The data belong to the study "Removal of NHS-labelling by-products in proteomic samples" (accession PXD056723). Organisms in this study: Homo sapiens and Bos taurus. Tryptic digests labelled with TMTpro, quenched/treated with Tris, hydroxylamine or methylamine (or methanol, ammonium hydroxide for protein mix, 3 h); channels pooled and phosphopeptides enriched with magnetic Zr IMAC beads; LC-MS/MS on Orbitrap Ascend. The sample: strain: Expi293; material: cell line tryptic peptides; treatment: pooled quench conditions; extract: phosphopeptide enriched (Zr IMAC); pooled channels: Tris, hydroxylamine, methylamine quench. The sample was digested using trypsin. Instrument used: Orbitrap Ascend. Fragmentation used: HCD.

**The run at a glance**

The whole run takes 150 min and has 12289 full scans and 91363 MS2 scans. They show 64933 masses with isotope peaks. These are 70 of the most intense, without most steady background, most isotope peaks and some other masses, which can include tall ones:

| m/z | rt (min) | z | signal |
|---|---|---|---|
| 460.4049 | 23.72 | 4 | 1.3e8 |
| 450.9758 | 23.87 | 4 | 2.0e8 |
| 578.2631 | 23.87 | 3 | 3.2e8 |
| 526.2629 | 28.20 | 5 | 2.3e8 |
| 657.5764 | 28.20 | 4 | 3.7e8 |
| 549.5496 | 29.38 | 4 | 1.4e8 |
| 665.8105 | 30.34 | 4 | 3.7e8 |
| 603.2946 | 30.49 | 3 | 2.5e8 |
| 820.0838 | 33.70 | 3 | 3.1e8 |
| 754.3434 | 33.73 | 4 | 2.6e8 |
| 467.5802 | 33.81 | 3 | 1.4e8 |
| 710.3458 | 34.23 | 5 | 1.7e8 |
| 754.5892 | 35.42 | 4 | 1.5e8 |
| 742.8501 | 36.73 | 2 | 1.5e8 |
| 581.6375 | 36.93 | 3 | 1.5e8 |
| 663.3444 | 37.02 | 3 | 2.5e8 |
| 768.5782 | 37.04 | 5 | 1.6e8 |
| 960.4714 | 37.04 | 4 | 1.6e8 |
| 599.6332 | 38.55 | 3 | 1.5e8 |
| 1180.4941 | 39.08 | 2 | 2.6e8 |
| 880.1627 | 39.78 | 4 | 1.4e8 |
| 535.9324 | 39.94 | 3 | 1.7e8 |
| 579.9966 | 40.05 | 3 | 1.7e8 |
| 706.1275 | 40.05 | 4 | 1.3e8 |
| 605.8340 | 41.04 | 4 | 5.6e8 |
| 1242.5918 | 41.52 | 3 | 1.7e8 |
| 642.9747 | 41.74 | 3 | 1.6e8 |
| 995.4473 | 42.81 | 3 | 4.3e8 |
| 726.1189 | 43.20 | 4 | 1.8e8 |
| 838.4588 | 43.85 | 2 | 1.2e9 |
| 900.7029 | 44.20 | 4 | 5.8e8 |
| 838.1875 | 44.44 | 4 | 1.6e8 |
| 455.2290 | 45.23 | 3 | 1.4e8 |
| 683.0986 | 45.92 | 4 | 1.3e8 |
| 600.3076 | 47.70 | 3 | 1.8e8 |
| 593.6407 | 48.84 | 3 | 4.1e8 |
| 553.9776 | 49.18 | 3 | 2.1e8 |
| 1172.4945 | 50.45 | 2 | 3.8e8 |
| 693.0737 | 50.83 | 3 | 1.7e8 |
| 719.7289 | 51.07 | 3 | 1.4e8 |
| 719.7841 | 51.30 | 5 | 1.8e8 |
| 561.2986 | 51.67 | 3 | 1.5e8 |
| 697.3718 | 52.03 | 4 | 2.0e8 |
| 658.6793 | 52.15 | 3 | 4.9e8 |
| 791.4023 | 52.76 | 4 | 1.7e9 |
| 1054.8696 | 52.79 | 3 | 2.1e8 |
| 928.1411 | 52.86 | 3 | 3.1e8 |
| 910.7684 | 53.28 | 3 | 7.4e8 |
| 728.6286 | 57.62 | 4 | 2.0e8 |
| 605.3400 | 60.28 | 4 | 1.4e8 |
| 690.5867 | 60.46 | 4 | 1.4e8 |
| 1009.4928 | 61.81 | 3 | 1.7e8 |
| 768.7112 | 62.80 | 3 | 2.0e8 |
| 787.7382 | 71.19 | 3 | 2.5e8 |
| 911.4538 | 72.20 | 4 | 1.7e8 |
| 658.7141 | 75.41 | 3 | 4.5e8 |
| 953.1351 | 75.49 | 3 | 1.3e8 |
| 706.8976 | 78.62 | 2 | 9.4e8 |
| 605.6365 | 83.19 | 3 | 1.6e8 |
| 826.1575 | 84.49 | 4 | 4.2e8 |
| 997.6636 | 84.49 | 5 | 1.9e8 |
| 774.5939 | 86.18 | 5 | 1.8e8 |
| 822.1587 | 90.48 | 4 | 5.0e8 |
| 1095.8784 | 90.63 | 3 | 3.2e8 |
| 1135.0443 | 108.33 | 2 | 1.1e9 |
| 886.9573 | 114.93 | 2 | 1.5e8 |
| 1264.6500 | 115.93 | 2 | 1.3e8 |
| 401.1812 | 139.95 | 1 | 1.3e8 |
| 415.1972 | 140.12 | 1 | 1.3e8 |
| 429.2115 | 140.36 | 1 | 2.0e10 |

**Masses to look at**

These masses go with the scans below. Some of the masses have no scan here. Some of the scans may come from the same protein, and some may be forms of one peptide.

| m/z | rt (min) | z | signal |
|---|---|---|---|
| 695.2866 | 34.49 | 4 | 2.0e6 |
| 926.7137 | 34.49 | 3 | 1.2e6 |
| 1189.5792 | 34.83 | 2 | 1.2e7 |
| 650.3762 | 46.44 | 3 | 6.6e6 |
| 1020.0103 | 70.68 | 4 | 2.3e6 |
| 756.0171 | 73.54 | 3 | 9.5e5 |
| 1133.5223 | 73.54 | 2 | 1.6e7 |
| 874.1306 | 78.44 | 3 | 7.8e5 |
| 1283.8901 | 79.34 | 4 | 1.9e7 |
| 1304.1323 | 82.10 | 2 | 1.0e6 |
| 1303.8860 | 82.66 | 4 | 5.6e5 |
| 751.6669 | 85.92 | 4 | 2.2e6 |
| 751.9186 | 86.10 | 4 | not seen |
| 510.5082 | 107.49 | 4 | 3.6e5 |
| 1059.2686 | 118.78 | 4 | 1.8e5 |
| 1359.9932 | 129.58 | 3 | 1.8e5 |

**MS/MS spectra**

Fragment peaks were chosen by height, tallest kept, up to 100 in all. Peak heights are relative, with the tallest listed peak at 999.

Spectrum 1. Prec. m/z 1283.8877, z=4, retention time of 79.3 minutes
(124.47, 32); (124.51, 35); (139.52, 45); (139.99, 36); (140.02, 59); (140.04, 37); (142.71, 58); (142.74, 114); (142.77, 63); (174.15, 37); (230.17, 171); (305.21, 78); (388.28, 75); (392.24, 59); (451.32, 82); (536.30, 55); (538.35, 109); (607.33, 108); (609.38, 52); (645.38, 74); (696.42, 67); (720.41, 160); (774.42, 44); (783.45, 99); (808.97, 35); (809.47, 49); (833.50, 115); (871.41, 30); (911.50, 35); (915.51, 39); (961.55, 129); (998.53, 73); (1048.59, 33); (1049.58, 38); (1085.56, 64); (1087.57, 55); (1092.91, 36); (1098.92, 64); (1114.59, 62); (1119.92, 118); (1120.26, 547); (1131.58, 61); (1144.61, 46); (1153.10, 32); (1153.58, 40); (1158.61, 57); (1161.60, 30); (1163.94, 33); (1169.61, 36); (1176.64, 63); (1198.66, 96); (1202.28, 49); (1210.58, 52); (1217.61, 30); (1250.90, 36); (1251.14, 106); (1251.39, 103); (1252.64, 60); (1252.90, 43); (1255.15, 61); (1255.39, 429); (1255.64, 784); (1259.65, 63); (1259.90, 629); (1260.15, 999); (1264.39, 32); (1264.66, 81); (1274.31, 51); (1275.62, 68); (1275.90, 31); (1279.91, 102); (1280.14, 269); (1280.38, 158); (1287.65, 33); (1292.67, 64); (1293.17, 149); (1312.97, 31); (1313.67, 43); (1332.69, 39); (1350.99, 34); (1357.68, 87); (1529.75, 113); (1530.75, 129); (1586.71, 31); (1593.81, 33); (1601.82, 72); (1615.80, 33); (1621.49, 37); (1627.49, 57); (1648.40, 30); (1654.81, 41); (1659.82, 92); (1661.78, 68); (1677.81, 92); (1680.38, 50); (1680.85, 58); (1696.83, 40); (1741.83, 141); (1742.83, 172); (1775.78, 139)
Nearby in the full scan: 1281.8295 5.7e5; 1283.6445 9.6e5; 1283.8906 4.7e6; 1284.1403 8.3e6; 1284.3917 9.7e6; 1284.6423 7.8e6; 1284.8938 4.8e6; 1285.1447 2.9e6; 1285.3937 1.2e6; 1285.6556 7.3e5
Peaks accounted for: 1742.83 y(14) isotope, 720.41 b(5), 1293.17 y(19)^2+ isotope, 1741.83 y(14), 1775.78 b(14), 1530.75 y(12) isotope, 961.55 b(7), 1119.92 y(23)^3+, 833.50 b(6), 1529.75 y(12), 538.35 y(2), 607.33 b(4), 783.45 y(5), 1198.66 y(9), 1677.81 b(14)-H3PO4, 451.32 y(1), 305.21 cleaved tag, 645.38 internal DPK(+304.21), 998.53 y(7), 696.42 y(4), 1085.56 y(8), 1292.67 y(19)^2+, 1176.64 b(9), 392.24 b(1), 1087.57 y(15)^2+, 536.30 b(3), 609.38 y(3), 1210.58 b(17)^2+, 774.42 internal EDPK(+304.21), 1313.67 y(10), 1332.69 b(11)-H3PO4, 1049.58 b(8) isotope, 911.50 y(6), 1048.59 b(8), 1161.60 b(17)-H3PO4^2+, 871.41 y(14)^2+
Candidate sequences:
- (+304.21)-SGSALLQSQSS(+79.97)TEDPK(+304.21)DEPAELK(+304.21)PDSEDLSSQSSASK(+304.21)	uncertain, 45%
- (+304.21)-SGSALLQSQS(+79.97)STEDPK(+304.21)DEPAELK(+304.21)PDSEDLSSQSSASK(+304.21)	uncertain, 40%
- (+304.21)-SGSALLQSQSST(+79.97)EDPK(+304.21)DEPAELK(+304.21)PDSEDLSSQSSASK(+304.21)	outside chance, 10%
From: E3 ubiquitin-protein ligase BRE1A (RNF20, Q5VTR2)

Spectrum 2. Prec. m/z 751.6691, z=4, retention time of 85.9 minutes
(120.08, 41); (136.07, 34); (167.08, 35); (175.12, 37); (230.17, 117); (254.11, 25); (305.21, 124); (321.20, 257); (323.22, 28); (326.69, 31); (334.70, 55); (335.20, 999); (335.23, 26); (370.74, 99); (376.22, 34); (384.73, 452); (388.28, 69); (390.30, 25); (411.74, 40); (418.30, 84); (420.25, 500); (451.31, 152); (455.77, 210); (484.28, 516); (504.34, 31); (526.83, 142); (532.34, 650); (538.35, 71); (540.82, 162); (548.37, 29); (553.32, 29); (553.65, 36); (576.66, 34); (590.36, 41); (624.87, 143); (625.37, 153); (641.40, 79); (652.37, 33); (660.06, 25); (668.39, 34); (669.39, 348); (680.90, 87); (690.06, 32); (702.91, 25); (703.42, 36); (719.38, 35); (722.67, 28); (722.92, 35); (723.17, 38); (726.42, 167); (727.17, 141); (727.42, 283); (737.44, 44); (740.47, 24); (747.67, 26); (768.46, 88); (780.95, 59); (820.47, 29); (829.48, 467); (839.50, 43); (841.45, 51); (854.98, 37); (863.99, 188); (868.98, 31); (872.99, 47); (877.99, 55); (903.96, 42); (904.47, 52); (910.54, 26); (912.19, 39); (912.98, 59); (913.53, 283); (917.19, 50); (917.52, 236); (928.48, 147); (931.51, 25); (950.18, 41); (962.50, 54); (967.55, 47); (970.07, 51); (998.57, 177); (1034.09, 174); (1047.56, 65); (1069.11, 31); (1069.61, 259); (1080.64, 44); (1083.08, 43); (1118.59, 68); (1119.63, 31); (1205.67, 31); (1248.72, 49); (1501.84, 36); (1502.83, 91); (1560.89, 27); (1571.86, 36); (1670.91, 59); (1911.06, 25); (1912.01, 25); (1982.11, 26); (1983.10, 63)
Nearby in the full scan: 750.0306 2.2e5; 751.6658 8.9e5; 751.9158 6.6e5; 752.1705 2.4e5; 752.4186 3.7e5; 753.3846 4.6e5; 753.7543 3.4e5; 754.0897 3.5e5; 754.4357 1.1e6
Peaks accounted for: 335.20 b(3)^2+, 532.34 b(2), 484.28 b(7)^2+, 420.25 b(5)^2+, 829.48 y(10)^2+, 384.73 b(4)^2+, 669.39 b(3), 913.53 y(12)-H3PO4^2+, 727.42 parent-H3PO4^4+ isotope, 1069.61 y(16)-H3PO4^2+, 455.77 b(6)^2+, 863.99 y(11)-H3PO4^2+, 998.57 y(14)-H3PO4^2+, 1034.09 y(15)-H3PO4^2+, 726.42 y(4), 540.82 b(8)^2+, 625.37 b(10)-H3PO4^2+ isotope, 451.31 y(1), 928.48 y(6), 624.87 b(10)-H3PO4^2+, 727.17 parent-H3PO4^4+, 305.21 cleaved tag, 768.46 b(4), 680.90 y(7)^2+, 418.30 b(1), 641.40 a(3), 538.35 y(2), 1118.59 y(16)^2+, 1047.56 y(14)^2+, 912.98 y(11)^2+, 780.95 y(9)^2+, 904.47 y(11)-NH3^2+, 841.45 y(5), 970.07 y(13)-H3PO4^2+, 1248.72 b(10)-H3PO4, 967.55 b(7), 1080.64 b(8), 737.44 y(8)^2+, 839.50 b(5), 1083.08 y(15)^2+, 903.96 y(11)-H2O^2+, 590.36 b(9)^2+, 411.74 b(5)-NH3^2+, 553.65 y(10)^3+ isotope, 376.22 b(4)-NH3^2+, 652.37 b(3)-NH3, 326.69 b(3)-NH3^2+, 504.34 a(2), 820.47 y(10)-H2O^2+, 553.32 y(10)^3+, 1560.89 y(9), 910.54 b(6), 390.30 a(1), 740.47 a(4)
Candidate sequences:
- (+304.21)-LNHVAAGLVS(+79.97)PSLK(+304.21)SDTSSK(+304.21)	secure, 99%
From: Serine/arginine-rich splicing factor 11 (SRSF11, Q05519)

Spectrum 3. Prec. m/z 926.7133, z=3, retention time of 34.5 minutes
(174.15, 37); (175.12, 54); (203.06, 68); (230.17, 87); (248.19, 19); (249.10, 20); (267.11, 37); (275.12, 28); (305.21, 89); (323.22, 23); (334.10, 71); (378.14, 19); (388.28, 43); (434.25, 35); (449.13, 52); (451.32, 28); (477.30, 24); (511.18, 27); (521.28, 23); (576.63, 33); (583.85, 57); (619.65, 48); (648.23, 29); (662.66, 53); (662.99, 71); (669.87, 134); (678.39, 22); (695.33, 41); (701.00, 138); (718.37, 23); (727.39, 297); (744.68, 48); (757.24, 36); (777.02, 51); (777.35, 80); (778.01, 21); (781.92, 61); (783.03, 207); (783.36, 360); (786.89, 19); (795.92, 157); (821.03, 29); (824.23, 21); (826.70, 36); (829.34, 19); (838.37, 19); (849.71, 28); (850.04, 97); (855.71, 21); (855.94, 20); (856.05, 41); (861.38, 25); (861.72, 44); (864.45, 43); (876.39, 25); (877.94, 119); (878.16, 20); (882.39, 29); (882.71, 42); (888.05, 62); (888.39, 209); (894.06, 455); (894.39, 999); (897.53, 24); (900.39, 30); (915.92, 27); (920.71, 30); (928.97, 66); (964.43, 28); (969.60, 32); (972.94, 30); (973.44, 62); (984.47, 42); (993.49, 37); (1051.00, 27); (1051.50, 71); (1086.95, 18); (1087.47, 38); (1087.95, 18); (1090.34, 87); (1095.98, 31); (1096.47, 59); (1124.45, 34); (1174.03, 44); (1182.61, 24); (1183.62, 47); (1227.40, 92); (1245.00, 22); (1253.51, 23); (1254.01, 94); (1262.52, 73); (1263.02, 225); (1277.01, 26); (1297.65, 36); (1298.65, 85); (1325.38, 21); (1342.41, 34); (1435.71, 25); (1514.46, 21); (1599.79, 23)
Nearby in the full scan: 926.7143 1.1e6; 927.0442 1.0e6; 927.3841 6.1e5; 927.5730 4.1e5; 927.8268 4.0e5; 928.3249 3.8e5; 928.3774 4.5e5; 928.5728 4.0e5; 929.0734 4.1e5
Peaks accounted for: 894.39 parent-H3PO4^3+ isotope, 894.06 parent-H3PO4^3+, 727.39 b(8)^2+, 795.92 b(9)^2+, 669.87 b(7)^2+, 1227.40 y(10)-H3PO4, 305.21 cleaved tag, 1090.34 y(9)-H3PO4, 334.10 y(3)-H3PO4, 203.06 y(2)-H3PO4, 928.97 b(11)^2+, 583.85 b(5)^2+, 449.13 y(4)-H3PO4, 1174.03 b(15)^2+, 864.45 b(10)^2+, 984.47 b(12)-H2O^2+, 993.49 b(12)^2+, 434.25 b(1), 1342.41 y(11)-H3PO4, 920.71 parent-H2O^3+, 511.18 internal HEED, 1051.00 b(13)^2+, 477.30 b(3)^2+, 521.28 b(2), 718.37 b(8)-H2O^2+, 1325.38 y(10), 824.23 y(7)-H3PO4, 1514.46 y(13)-H3PO4
Candidate sequences:
- (+304.21)-ESK(+304.21)VNGDDHHEEDMDMS(+79.97)D	secure, 99%
From: Serine/arginine-rich splicing factor 11 (SRSF11, Q05519)

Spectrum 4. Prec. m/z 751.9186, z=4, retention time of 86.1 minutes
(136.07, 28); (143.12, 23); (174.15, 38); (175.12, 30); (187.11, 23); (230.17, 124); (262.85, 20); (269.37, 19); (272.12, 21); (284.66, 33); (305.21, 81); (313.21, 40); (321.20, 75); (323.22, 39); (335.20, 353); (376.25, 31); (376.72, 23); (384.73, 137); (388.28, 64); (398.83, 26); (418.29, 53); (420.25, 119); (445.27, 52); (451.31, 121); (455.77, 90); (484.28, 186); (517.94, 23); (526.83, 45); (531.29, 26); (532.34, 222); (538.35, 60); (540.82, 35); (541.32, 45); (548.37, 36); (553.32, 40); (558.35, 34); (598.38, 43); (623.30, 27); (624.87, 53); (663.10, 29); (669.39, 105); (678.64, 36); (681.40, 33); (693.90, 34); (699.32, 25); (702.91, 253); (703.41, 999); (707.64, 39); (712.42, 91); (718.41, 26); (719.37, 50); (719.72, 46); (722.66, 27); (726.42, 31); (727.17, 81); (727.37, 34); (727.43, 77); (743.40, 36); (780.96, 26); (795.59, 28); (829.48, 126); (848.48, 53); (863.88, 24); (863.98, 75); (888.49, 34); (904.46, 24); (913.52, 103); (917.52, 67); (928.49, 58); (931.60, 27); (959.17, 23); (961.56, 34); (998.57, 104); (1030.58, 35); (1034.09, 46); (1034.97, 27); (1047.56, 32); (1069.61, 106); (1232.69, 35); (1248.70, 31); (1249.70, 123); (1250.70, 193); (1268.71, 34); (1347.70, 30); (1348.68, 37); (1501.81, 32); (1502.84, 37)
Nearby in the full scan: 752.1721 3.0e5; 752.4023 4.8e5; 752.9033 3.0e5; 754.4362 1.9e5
Peaks accounted for: 335.20 b(3)^2+, 532.34 b(2), 484.28 b(7)^2+, 384.73 b(4)^2+, 829.48 y(10)^2+, 451.31 y(1), 420.25 b(5)^2+, 1069.61 y(16)-H3PO4^2+, 669.39 b(3), 998.57 y(14)-H3PO4^2+, 913.52 y(12)-H3PO4^2+, 455.77 b(6)^2+, 305.21 cleaved tag, 727.17 parent-H3PO4^4+, 727.43 parent-H3PO4^4+ isotope, 863.98 y(11)-H3PO4^2+, 538.35 y(2), 928.49 y(6), 624.87 b(10)-H3PO4^2+, 418.29 b(1), 1034.09 y(15)-H3PO4^2+, 541.32 b(8)^2+ isotope, 553.32 y(10)^3+, 540.82 b(8)^2+, 1047.56 y(14)^2+, 726.42 y(4), 780.96 y(9)^2+, 904.46 y(11)-NH3^2+
Candidate sequences:
- (+304.21)-LNHVAAGLVS(+79.97)PSLK(+304.21)SDTSSK(+304.21) with an M+1 precursor	secure, 99%
From: Serine/arginine-rich splicing factor 11 (SRSF11, Q05519)

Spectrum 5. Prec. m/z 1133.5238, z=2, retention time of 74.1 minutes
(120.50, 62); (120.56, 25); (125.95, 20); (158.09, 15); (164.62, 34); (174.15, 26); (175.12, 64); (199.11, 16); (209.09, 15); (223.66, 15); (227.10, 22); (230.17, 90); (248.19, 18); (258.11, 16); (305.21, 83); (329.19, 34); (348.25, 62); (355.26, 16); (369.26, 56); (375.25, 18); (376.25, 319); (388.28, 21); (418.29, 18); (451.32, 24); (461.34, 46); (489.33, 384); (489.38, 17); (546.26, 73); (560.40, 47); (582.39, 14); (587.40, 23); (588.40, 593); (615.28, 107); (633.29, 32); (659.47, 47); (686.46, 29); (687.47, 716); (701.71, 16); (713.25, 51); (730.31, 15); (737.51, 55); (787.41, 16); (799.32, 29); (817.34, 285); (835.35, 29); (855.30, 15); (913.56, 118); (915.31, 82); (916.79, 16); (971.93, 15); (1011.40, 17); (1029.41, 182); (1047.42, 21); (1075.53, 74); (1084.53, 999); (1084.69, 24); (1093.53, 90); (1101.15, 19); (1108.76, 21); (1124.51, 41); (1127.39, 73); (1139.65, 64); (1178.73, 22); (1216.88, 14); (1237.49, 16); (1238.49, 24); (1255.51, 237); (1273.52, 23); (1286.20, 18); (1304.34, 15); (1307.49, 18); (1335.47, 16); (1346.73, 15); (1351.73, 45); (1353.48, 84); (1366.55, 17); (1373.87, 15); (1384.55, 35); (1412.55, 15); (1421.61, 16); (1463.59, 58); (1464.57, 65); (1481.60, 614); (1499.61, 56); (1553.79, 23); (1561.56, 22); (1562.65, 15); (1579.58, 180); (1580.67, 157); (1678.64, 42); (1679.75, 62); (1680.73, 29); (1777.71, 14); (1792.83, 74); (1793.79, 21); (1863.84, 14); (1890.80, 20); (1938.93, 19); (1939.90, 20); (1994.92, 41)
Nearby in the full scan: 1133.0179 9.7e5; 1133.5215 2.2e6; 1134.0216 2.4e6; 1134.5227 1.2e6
Peaks accounted for: 1084.53 parent-H3PO4^2+, 687.47 b(4), 1481.60 y(13)-H3PO4, 588.40 b(3), 489.33 b(2), 376.25 b(1), 817.34 y(7)-H3PO4, 1255.51 y(11)-H3PO4, 1029.41 y(9)-H3PO4, 1579.58 y(13), 1580.67 y(14)-H3PO4, 913.56 b(6), 615.28 y(5)-H3PO4, 1353.48 y(11), 305.21 cleaved tag, 915.31 y(7), 1792.83 y(16)-H3PO4, 546.26 y(4), 1127.39 y(9), 1139.65 b(8), 175.12 y(1), 348.25 a(1), 713.25 y(5), 659.47 a(4), 560.40 a(3), 461.34 a(2), 1351.73 b(10), 1678.64 y(14), 1124.51 parent-H2O^2+, 1384.55 y(12)-H3PO4, 1553.79 b(12), 227.10 internal PE, 1561.56 y(13)-H2O, 1890.80 y(16), 1335.47 y(11)-H2O, 199.11 internal PE-CO, 258.11 internal QE, 158.09 y(1)-NH3, 209.09 internal PE-H2O, 730.31 y(6)-H3PO4, 1777.71 y(15)
Candidate sequences:
- (+304.21)-ALVVPEPEPDSDS(+79.97)NQER	secure, 99%
From: E3 ubiquitin-protein ligase BRE1A (RNF20, Q5VTR2)

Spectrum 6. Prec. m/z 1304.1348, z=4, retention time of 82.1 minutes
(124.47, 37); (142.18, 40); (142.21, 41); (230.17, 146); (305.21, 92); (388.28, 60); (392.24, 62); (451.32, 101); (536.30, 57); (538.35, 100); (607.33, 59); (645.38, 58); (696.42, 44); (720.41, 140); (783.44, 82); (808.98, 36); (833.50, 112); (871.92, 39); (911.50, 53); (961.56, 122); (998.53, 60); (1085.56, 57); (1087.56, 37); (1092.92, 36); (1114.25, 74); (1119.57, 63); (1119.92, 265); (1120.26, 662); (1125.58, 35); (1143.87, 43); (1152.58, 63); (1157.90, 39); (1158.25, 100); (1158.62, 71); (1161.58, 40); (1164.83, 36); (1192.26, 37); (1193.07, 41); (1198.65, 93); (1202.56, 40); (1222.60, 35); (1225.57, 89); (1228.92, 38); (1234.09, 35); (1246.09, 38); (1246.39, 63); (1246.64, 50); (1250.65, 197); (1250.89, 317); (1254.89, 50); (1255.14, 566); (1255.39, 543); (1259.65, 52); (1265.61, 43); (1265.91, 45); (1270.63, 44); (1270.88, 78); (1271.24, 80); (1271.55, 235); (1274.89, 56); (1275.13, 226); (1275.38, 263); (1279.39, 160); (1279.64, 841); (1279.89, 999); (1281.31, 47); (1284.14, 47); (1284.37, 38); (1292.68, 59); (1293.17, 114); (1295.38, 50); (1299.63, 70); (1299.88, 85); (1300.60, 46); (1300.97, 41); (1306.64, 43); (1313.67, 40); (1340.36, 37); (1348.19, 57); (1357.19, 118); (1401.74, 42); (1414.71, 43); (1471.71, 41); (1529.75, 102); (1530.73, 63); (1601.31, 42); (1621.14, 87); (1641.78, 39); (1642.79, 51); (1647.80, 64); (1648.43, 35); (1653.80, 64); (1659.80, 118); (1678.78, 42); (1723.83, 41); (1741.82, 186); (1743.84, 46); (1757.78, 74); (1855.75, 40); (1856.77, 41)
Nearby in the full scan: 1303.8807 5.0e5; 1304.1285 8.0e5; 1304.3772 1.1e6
Peaks accounted for: 1279.89 parent-H3PO4^4+ 2nd isotope, 1279.64 parent-H3PO4^4+ isotope, 1120.26 y(23)^3+ isotope, 1119.92 y(23)^3+, 1741.82 y(14), 1279.39 parent-H3PO4^4+, 720.41 b(5), 961.56 b(7), 1357.19 y(20)^2+, 833.50 b(6), 1529.75 y(12), 451.32 y(1), 538.35 y(2), 1158.25 y(24)^3+, 1198.65 y(9), 305.21 cleaved tag, 1299.88 parent-NH3^4+ isotope, 783.44 y(5), 1757.78 b(14)-H3PO4, 1158.62 b(9)-H3PO4, 1299.63 parent-NH3^4+, 392.24 b(1), 998.53 y(7), 607.33 b(4), 1292.68 y(19)^2+, 645.38 internal DPK(+304.21), 1085.56 y(8), 536.30 b(3), 1348.19 y(20)-H2O^2+, 911.50 y(6), 1284.14 y(19)-NH3^2+, 1300.60 b(27)^3+, 696.42 y(4), 1414.71 y(21)^2+, 1193.07 b(16)^2+, 1723.83 y(14)-H2O, 1855.75 b(14), 1313.67 y(10), 1157.90 b(23)^3+, 1087.56 y(15)^2+
Candidate sequences:
- (+304.21)-SGSALLQS(+79.97)QSS(+79.97)TEDPK(+304.21)DEPAELK(+304.21)PDSEDLSSQSSASK(+304.21) with an M+1 precursor	outside chance, 30%
- (+304.21)-SGSALLQS(+79.97)QS(+79.97)STEDPK(+304.21)DEPAELK(+304.21)PDSEDLSSQSSASK(+304.21) with an M+1 precursor	outside chance, 25%
- (+304.21)-SGSALLQSQS(+79.97)S(+79.97)TEDPK(+304.21)DEPAELK(+304.21)PDSEDLSSQSSASK(+304.21) with an M+1 precursor	outside chance, 15%
- (+304.21)-SGSALLQS(+79.97)QSST(+79.97)EDPK(+304.21)DEPAELK(+304.21)PDSEDLSSQSSASK(+304.21) with an M+1 precursor	outside chance, 10%
- none of these	outside chance, 20%
From: E3 ubiquitin-protein ligase BRE1A (RNF20, Q5VTR2), if the peptide is right

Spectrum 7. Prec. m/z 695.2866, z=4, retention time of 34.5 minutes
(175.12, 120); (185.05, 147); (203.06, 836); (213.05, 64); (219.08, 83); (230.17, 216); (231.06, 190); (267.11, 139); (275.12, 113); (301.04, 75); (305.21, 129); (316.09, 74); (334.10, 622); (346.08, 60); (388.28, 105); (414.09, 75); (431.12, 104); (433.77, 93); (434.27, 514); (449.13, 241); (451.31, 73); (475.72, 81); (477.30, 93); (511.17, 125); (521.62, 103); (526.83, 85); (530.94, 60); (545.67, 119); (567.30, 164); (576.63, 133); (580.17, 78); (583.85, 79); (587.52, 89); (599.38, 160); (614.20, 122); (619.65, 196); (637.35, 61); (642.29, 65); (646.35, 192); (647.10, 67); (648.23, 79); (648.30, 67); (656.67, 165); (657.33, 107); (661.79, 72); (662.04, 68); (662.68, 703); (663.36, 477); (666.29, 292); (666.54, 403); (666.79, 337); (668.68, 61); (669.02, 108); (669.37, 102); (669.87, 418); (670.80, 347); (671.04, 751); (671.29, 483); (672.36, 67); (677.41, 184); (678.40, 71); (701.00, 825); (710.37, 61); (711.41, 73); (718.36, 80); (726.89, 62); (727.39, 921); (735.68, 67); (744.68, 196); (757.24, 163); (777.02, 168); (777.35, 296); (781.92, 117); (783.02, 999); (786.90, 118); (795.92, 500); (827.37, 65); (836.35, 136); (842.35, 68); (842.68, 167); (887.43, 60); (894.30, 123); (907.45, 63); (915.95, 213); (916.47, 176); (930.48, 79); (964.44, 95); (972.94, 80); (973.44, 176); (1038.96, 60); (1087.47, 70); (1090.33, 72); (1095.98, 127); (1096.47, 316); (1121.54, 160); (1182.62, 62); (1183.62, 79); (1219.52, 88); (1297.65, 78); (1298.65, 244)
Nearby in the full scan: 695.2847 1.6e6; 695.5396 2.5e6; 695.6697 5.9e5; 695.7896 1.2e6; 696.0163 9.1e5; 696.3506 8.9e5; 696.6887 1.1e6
Same neutral mass as scan 3, at another charge and at about the same time. The peaks in common include that scan's b(3)^2+, b(5)^2+, b(7)^2+, b(8)^2+ and b(9)^2+.
Peaks accounted for: 783.02 b(15)^3+, 727.39 b(8)^2+, 203.06 y(2)-H3PO4, 701.00 b(13)^3+, 671.04 parent-H3PO4^4+ isotope, 334.10 y(3)-H3PO4, 795.92 b(9)^2+, 671.29 parent-H3PO4^4+ 2nd isotope, 669.87 b(7)^2+, 670.80 parent-H3PO4^4+, 449.13 y(4)-H3PO4, 619.65 b(11)^3+, 744.68 b(14)^3+, 231.06 internal DD, 267.11 internal HE, 576.63 b(10)^3+, 305.21 cleaved tag, 511.17 internal HEED, 614.20 y(10)-H3PO4^2+, 545.67 y(9)-H3PO4^2+, 786.90 b(9)-H2O^2+, 275.12 internal HH, 477.30 b(3)^2+, 526.83 b(4)^2+, 583.85 b(5)^2+, 580.17 y(5)-H3PO4, 301.04 y(2), 1090.33 y(9)-H3PO4, 530.94 b(9)^3+
Candidate sequences:
- (+304.21)-ESK(+304.21)VNGDDHHEEDMDMS(+79.97)D	secure, 99%
From: Serine/arginine-rich splicing factor 11 (SRSF11, Q05519)

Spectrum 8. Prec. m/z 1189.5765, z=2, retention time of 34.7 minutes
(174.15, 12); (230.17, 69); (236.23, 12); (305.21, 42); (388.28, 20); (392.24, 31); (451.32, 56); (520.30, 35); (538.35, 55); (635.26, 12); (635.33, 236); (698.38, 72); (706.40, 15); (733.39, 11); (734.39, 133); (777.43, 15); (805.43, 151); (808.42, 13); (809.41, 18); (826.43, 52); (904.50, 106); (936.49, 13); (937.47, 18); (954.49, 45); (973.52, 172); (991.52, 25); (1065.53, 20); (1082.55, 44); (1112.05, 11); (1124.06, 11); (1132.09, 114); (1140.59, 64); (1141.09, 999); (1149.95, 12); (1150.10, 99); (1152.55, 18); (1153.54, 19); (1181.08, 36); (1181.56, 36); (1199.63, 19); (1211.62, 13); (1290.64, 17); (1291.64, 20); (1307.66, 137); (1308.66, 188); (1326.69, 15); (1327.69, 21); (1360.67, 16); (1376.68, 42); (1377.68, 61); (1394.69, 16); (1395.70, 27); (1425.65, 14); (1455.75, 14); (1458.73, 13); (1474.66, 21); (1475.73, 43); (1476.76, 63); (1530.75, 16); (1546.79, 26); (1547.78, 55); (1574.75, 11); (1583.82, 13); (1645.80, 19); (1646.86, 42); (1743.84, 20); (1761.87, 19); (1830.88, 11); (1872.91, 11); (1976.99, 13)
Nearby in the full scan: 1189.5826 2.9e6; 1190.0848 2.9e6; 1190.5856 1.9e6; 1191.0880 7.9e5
Peaks accounted for: 635.33 b(3), 1308.66 y(8) isotope, 973.52 b(7)-H3PO4, 805.43 b(5), 1307.66 y(8), 734.39 b(4), 904.50 b(6), 698.38 y(3), 1140.59 parent-H3PO4^2+, 1377.68 y(9)-H3PO4 isotope, 451.32 y(1), 538.35 y(2), 826.43 y(4), 954.49 y(5), 1082.55 y(6), 1475.73 y(10)-H3PO4, 1376.68 y(9)-H3PO4, 305.21 cleaved tag, 520.30 b(2), 392.24 b(1), 1546.79 y(11)-H3PO4, 1327.69 b(10)-H3PO4 isotope, 1474.66 y(9), 1743.84 y(12), 1291.64 y(8)-NH3 isotope, 1065.53 y(6)-NH3, 809.41 y(4)-NH3, 937.47 y(5)-NH3, 1290.64 y(8)-NH3, 1326.69 b(10)-H3PO4, 777.43 a(5), 706.40 a(4), 936.49 y(5)-H2O, 808.42 y(4)-H2O
Candidate sequences:
- (+304.21)-SQDVAVS(+79.97)PQQQQC(+57.02)SK(+304.21)	secure, 99%
From: Enhancer of mRNA-decapping protein 3 (EDC3, Q96F86)

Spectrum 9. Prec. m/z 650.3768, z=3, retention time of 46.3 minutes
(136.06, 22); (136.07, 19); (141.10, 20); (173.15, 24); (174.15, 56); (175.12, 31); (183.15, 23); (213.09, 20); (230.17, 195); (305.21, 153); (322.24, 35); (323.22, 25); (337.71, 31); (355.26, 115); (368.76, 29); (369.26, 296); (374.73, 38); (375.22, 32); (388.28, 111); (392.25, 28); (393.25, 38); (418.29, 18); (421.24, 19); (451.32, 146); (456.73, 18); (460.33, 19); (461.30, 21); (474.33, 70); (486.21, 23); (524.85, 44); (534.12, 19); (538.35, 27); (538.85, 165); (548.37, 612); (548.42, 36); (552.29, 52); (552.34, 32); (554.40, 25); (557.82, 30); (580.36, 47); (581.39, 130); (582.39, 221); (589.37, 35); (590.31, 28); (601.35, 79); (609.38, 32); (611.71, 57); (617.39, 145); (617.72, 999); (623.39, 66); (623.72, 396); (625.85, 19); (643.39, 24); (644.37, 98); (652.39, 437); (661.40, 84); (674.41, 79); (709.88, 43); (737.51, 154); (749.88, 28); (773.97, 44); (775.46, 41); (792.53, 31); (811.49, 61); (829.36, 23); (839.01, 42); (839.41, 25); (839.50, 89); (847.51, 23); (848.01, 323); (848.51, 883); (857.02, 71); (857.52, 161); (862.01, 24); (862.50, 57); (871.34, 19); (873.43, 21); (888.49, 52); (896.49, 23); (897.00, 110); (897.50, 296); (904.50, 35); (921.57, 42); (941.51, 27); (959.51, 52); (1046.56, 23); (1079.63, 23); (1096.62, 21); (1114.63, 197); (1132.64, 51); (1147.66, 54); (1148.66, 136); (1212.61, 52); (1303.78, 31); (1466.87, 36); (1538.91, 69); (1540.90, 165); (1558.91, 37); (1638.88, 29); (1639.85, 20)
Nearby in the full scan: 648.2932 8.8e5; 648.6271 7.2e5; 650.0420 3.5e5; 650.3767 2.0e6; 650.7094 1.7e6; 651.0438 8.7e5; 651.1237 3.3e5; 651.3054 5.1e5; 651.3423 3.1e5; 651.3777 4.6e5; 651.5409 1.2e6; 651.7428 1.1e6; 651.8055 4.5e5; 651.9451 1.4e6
Peaks accounted for: 617.72 parent-H3PO4^3+, 548.37 y(2), 652.39 b(7)-H3PO4^2+, 369.26 b(1)^2+, 1114.63 y(8)-H3PO4, 538.85 b(4)^2+, 737.51 b(1), 305.21 cleaved tag, 451.32 y(1), 617.39 y(3)-H3PO4, 644.37 parent-H2O^3+, 674.41 y(4)-H3PO4, 474.33 b(3)^2+, 1212.61 y(8), 775.46 y(5)-H3PO4, 904.50 y(6)-H3PO4, 589.37 b(5)^2+, 337.71 y(4)-H3PO4^2+, 1303.78 b(7)-H3PO4, 557.82 y(8)-H3PO4^2+, 873.43 y(5)
Candidate sequences:
- (+304.21)-K(+304.21)PIETGS(+79.97)PK(+304.21)	secure, 99%
From: Serine/arginine-rich splicing factor 11 (SRSF11, Q05519)

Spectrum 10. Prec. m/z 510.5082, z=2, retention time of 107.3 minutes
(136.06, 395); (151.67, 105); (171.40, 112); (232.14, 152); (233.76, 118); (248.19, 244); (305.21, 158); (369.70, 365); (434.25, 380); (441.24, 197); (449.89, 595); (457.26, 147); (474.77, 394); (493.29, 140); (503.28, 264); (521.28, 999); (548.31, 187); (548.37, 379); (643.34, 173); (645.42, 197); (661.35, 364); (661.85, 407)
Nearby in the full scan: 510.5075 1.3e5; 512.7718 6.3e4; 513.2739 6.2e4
Peaks accounted for: -
Candidate sequences: unassigned

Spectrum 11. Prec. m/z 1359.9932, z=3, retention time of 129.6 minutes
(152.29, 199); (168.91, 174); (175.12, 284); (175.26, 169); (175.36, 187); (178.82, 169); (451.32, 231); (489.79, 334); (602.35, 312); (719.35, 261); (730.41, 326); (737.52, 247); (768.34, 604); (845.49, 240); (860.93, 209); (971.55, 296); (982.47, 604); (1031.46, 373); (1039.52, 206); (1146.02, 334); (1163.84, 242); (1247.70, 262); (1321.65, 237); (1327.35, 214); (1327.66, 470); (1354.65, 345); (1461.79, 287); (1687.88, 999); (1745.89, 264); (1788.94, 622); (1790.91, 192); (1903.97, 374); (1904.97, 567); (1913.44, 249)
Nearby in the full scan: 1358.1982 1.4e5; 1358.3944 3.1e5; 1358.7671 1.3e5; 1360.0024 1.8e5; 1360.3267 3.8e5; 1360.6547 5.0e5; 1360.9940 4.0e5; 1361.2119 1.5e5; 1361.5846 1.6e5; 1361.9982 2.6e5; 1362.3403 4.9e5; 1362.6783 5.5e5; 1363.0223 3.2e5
Peaks accounted for: 1687.88 y(14), 1788.94 y(15), 768.34 b(9)^2+, 982.47 b(14)-H3PO4^2+, 1904.97 y(16) isotope, 1903.97 y(16), 1031.46 b(14)^2+, 489.79 b(4)-H3PO4^2+, 730.41 y(6), 602.35 y(5), 971.55 y(8), 1461.79 y(12), 175.12 y(1), 1247.70 y(10), 719.35 b(9)-H3PO4^2+, 737.52 b(1), 860.93 b(12)-H3PO4^2+
Candidate sequences:
- (+304.21)-K(+304.21)GS(+79.97)DDDGGDSPVQDIDTPEVDLYQLQVNTLR	probable, 90%
From: Histone deacetylase complex subunit SAP30 (SAP30, O75446)

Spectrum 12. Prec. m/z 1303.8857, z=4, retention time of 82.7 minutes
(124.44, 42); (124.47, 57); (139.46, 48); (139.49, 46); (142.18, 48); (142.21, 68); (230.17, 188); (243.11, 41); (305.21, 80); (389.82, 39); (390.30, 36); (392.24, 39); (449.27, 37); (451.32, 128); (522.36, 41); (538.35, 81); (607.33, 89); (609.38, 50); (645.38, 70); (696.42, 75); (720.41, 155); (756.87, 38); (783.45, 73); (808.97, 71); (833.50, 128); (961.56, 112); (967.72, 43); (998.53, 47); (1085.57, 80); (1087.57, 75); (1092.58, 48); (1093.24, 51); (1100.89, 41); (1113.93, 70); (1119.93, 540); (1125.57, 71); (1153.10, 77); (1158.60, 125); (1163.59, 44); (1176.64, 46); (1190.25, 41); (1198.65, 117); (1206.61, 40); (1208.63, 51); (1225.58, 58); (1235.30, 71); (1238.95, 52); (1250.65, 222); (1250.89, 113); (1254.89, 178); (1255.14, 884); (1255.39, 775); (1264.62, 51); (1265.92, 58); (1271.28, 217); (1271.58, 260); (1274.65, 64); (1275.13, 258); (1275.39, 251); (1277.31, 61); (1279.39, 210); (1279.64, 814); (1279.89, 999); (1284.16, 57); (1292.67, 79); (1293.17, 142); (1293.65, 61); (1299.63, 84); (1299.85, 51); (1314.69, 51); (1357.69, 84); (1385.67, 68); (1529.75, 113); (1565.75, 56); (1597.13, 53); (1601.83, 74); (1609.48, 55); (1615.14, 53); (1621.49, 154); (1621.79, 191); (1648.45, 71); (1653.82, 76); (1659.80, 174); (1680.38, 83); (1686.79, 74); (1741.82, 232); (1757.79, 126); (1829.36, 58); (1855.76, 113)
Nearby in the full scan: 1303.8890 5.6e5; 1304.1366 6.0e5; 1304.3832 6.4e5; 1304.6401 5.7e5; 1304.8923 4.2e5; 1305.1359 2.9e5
Peaks accounted for: 1279.89 parent-H3PO4^4+ 2nd isotope, 1279.64 parent-H3PO4^4+ isotope, 1119.93 y(23)^3+, 1741.82 y(14), 1279.39 parent-H3PO4^4+, 720.41 b(5), 1293.17 y(19)^2+ isotope, 833.50 b(6), 451.32 y(1), 1757.79 b(14)-H3PO4, 1198.65 y(9), 1529.75 y(12), 1855.76 b(14), 961.56 b(7), 607.33 b(4), 1299.63 parent-NH3^4+, 538.35 y(2), 305.21 cleaved tag, 1085.57 y(8), 1292.67 y(19)^2+, 696.42 y(4), 1087.57 y(15)^2+, 783.45 y(5), 645.38 internal DPK(+304.21), 1284.16 y(19)-NH3^2+, 1208.63 y(17)^2+, 609.38 y(3), 998.53 y(7), 1176.64 b(9), 1190.25 b(24)^3+, 392.24 b(1), 756.87 y(12)-NH3^2+, 449.27 b(2)
Candidate sequences:
- (+304.21)-SGSALLQSQS(+79.97)S(+79.97)TEDPK(+304.21)DEPAELK(+304.21)PDSEDLSSQSSASK(+304.21)	uncertain, 40%
- (+304.21)-SGSALLQSQSS(+79.97)T(+79.97)EDPK(+304.21)DEPAELK(+304.21)PDSEDLSSQSSASK(+304.21)	outside chance, 20%
- (+304.21)-SGSALLQSQS(+79.97)ST(+79.97)EDPK(+304.21)DEPAELK(+304.21)PDSEDLSSQSSASK(+304.21)	outside chance, 15%
- (+304.21)-SGSALLQS(+79.97)QS(+79.97)STEDPK(+304.21)DEPAELK(+304.21)PDSEDLSSQSSASK(+304.21)	outside chance, 10%
- none of these	outside chance, 15%
From: E3 ubiquitin-protein ligase BRE1A (RNF20, Q5VTR2)

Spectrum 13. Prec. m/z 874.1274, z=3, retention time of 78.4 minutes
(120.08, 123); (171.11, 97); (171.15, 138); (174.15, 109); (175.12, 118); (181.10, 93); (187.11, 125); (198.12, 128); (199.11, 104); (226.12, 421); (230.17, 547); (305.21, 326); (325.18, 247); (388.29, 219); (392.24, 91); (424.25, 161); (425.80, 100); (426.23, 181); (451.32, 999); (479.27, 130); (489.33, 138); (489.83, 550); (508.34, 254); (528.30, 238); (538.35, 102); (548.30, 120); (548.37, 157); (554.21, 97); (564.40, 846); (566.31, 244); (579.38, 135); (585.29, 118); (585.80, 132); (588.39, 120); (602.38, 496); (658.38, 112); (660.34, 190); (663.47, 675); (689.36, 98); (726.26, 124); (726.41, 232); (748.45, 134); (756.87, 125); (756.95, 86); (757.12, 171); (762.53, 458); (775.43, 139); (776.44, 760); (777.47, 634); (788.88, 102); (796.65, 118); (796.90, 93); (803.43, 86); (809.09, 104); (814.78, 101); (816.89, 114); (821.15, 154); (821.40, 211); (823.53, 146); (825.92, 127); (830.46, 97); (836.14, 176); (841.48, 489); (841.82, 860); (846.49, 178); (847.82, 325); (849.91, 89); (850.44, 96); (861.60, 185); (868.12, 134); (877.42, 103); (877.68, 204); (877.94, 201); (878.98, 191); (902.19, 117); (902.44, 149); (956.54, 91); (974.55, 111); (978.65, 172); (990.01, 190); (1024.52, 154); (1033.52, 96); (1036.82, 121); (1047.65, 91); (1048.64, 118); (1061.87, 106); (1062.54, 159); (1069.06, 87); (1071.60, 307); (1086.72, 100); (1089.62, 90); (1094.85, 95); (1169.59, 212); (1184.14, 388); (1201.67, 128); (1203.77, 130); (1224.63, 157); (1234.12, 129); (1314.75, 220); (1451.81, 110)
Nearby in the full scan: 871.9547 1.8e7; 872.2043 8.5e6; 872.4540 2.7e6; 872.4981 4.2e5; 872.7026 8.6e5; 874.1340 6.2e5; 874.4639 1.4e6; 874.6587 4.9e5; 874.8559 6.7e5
Peaks accounted for: 451.32 y(1), 841.82 parent-H3PO4^3+ isotope, 776.44 b(5), 777.47 y(5), 841.48 parent-H3PO4^3+, 305.21 cleaved tag, 1071.60 y(8)-H3PO4, 508.34 y(2), 566.31 b(3), 726.41 b(11)^2+, 1314.75 b(10), 1169.59 y(8), 426.23 internal PTVQ, 846.49 y(6)-H3PO4, 1062.54 y(17)-H2O^2+, 579.38 y(3), 868.12 parent-H2O^3+, 748.45 a(5), 585.80 y(8)^2+ isotope, 479.27 b(2), 1201.67 b(9), 548.30 b(3)-H2O, 585.29 y(8)^2+, 974.55 b(7), 1451.81 b(11), 830.46 b(13)-NH3^2+, 392.24 b(1), 956.54 b(7)-H2O
Candidate sequences:
- (+304.21)-SSSPLPTVQLHPQS(+79.97)PTAGK(+304.21)	secure, 99%
From: Protocadherin-7 (PCDH7, O60245)

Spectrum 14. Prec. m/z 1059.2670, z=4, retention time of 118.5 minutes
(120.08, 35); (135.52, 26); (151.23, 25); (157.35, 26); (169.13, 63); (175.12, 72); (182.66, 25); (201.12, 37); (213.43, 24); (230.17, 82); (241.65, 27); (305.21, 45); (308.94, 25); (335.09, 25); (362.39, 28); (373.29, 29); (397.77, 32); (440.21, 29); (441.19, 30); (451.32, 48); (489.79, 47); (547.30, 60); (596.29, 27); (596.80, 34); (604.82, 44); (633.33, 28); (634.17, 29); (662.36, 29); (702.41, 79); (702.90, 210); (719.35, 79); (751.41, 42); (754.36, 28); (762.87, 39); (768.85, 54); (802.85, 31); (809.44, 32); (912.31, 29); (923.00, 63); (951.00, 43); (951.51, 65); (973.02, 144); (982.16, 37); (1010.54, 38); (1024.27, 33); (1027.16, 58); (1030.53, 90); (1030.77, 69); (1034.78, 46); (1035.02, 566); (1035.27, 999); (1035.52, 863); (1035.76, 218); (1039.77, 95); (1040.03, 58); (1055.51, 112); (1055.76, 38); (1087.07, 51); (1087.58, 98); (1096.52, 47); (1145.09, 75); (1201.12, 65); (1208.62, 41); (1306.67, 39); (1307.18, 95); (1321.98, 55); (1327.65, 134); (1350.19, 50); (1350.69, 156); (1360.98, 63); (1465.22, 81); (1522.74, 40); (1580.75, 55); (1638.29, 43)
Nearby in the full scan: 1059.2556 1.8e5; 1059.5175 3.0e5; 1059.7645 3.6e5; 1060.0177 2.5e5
Peaks accounted for: 1350.69 y(23)^2+ isotope, 973.02 y(16)^2+, 1087.58 y(18)^2+ isotope, 1307.18 y(22)^2+ isotope, 1030.53 y(17)^2+, 702.41 y(11)^2+, 719.35 b(9)-H3PO4^2+, 175.12 y(1), 547.30 b(5)-H3PO4^2+, 1087.07 y(18)^2+, 1350.19 y(23)^2+, 1096.52 b(16)-H3PO4^2+, 489.79 b(4)-H3PO4^2+, 1034.78 parent-H3PO4^4+, 305.21 cleaved tag, 604.82 b(6)-H3PO4^2+, 1208.62 y(20)^2+, 762.87 b(10)-H3PO4^2+, 1306.67 y(22)^2+, 596.80 b(5)^2+ isotope, 397.77 b(2)^2+, 809.44 y(13)^2+, 802.85 b(10)-H2O^2+, 633.33 b(7)-H3PO4^2+, 596.29 b(5)^2+
Candidate sequences:
- (+304.21)-K(+304.21)GS(+79.97)DDDGGDSPVQDIDTPEVDLYQLQVNTLRR	probable, 90%
From: Histone deacetylase complex subunit SAP30 (SAP30, O75446)

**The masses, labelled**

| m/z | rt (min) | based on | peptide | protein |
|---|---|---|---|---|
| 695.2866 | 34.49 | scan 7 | (+304.21)-ESK(+304.21)VNGDDHHEEDMDMS(+79.97)D | SRSF11 |
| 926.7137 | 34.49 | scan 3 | (+304.21)-ESK(+304.21)VNGDDHHEEDMDMS(+79.97)D | SRSF11 |
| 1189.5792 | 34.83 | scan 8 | (+304.21)-SQDVAVS(+79.97)PQQQQC(+57.02)SK(+304.21) | EDC3 |
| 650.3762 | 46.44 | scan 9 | (+304.21)-K(+304.21)PIETGS(+79.97)PK(+304.21) | SRSF11 |
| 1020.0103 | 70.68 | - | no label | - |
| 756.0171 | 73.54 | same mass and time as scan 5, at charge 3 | (+304.21)-ALVVPEPEPDSDS(+79.97)NQER | RNF20 |
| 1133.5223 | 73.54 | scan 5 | (+304.21)-ALVVPEPEPDSDS(+79.97)NQER | RNF20 |
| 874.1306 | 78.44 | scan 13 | (+304.21)-SSSPLPTVQLHPQS(+79.97)PTAGK(+304.21) | PCDH7 |
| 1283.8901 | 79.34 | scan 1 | (+304.21)-SGSALLQSQSS(+79.97)TEDPK(+304.21)DEPAELK(+304.21)PDSEDLSSQSSASK(+304.21) (site uncertain) | RNF20 |
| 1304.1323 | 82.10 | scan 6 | (+304.21)-SGSALLQS(+79.97)QSS(+79.97)TEDPK(+304.21)DEPAELK(+304.21)PDSEDLSSQSSASK(+304.21) with an M+1 precursor (only a guess) | RNF20, if the peptide is right |
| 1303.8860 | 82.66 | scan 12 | (+304.21)-SGSALLQSQS(+79.97)S(+79.97)TEDPK(+304.21)DEPAELK(+304.21)PDSEDLSSQSSASK(+304.21) (site uncertain) | RNF20 |
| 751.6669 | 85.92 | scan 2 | (+304.21)-LNHVAAGLVS(+79.97)PSLK(+304.21)SDTSSK(+304.21) | SRSF11 |
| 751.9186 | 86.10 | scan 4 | (+304.21)-LNHVAAGLVS(+79.97)PSLK(+304.21)SDTSSK(+304.21) with an M+1 precursor | SRSF11 |
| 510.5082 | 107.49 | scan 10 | no label | - |
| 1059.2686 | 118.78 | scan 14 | (+304.21)-K(+304.21)GS(+79.97)DDDGGDSPVQDIDTPEVDLYQLQVNTLRR | SAP30 |
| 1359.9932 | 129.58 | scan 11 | (+304.21)-K(+304.21)GS(+79.97)DDDGGDSPVQDIDTPEVDLYQLQVNTLR | SAP30 |

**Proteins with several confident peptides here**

- Scans 1, 5 and 12: 2 peptides of E3 ubiquitin-protein ligase BRE1A (RNF20, Q5VTR2). These scans cover residues 126-142 and 515-551 of its 975 residues. Scan 6 may belong here too.
- Scans 2, 3, 4, 7 and 9: 3 peptides of Serine/arginine-rich splicing factor 11 (SRSF11, Q05519). These scans cover residues 198-217, 443-451 and 467-484 of its 484 residues.
- Scans 11 and 14: 2 peptides of Histone deacetylase complex subunit SAP30 (SAP30, O75446). These scans cover residues 129-160 of its 220 residues.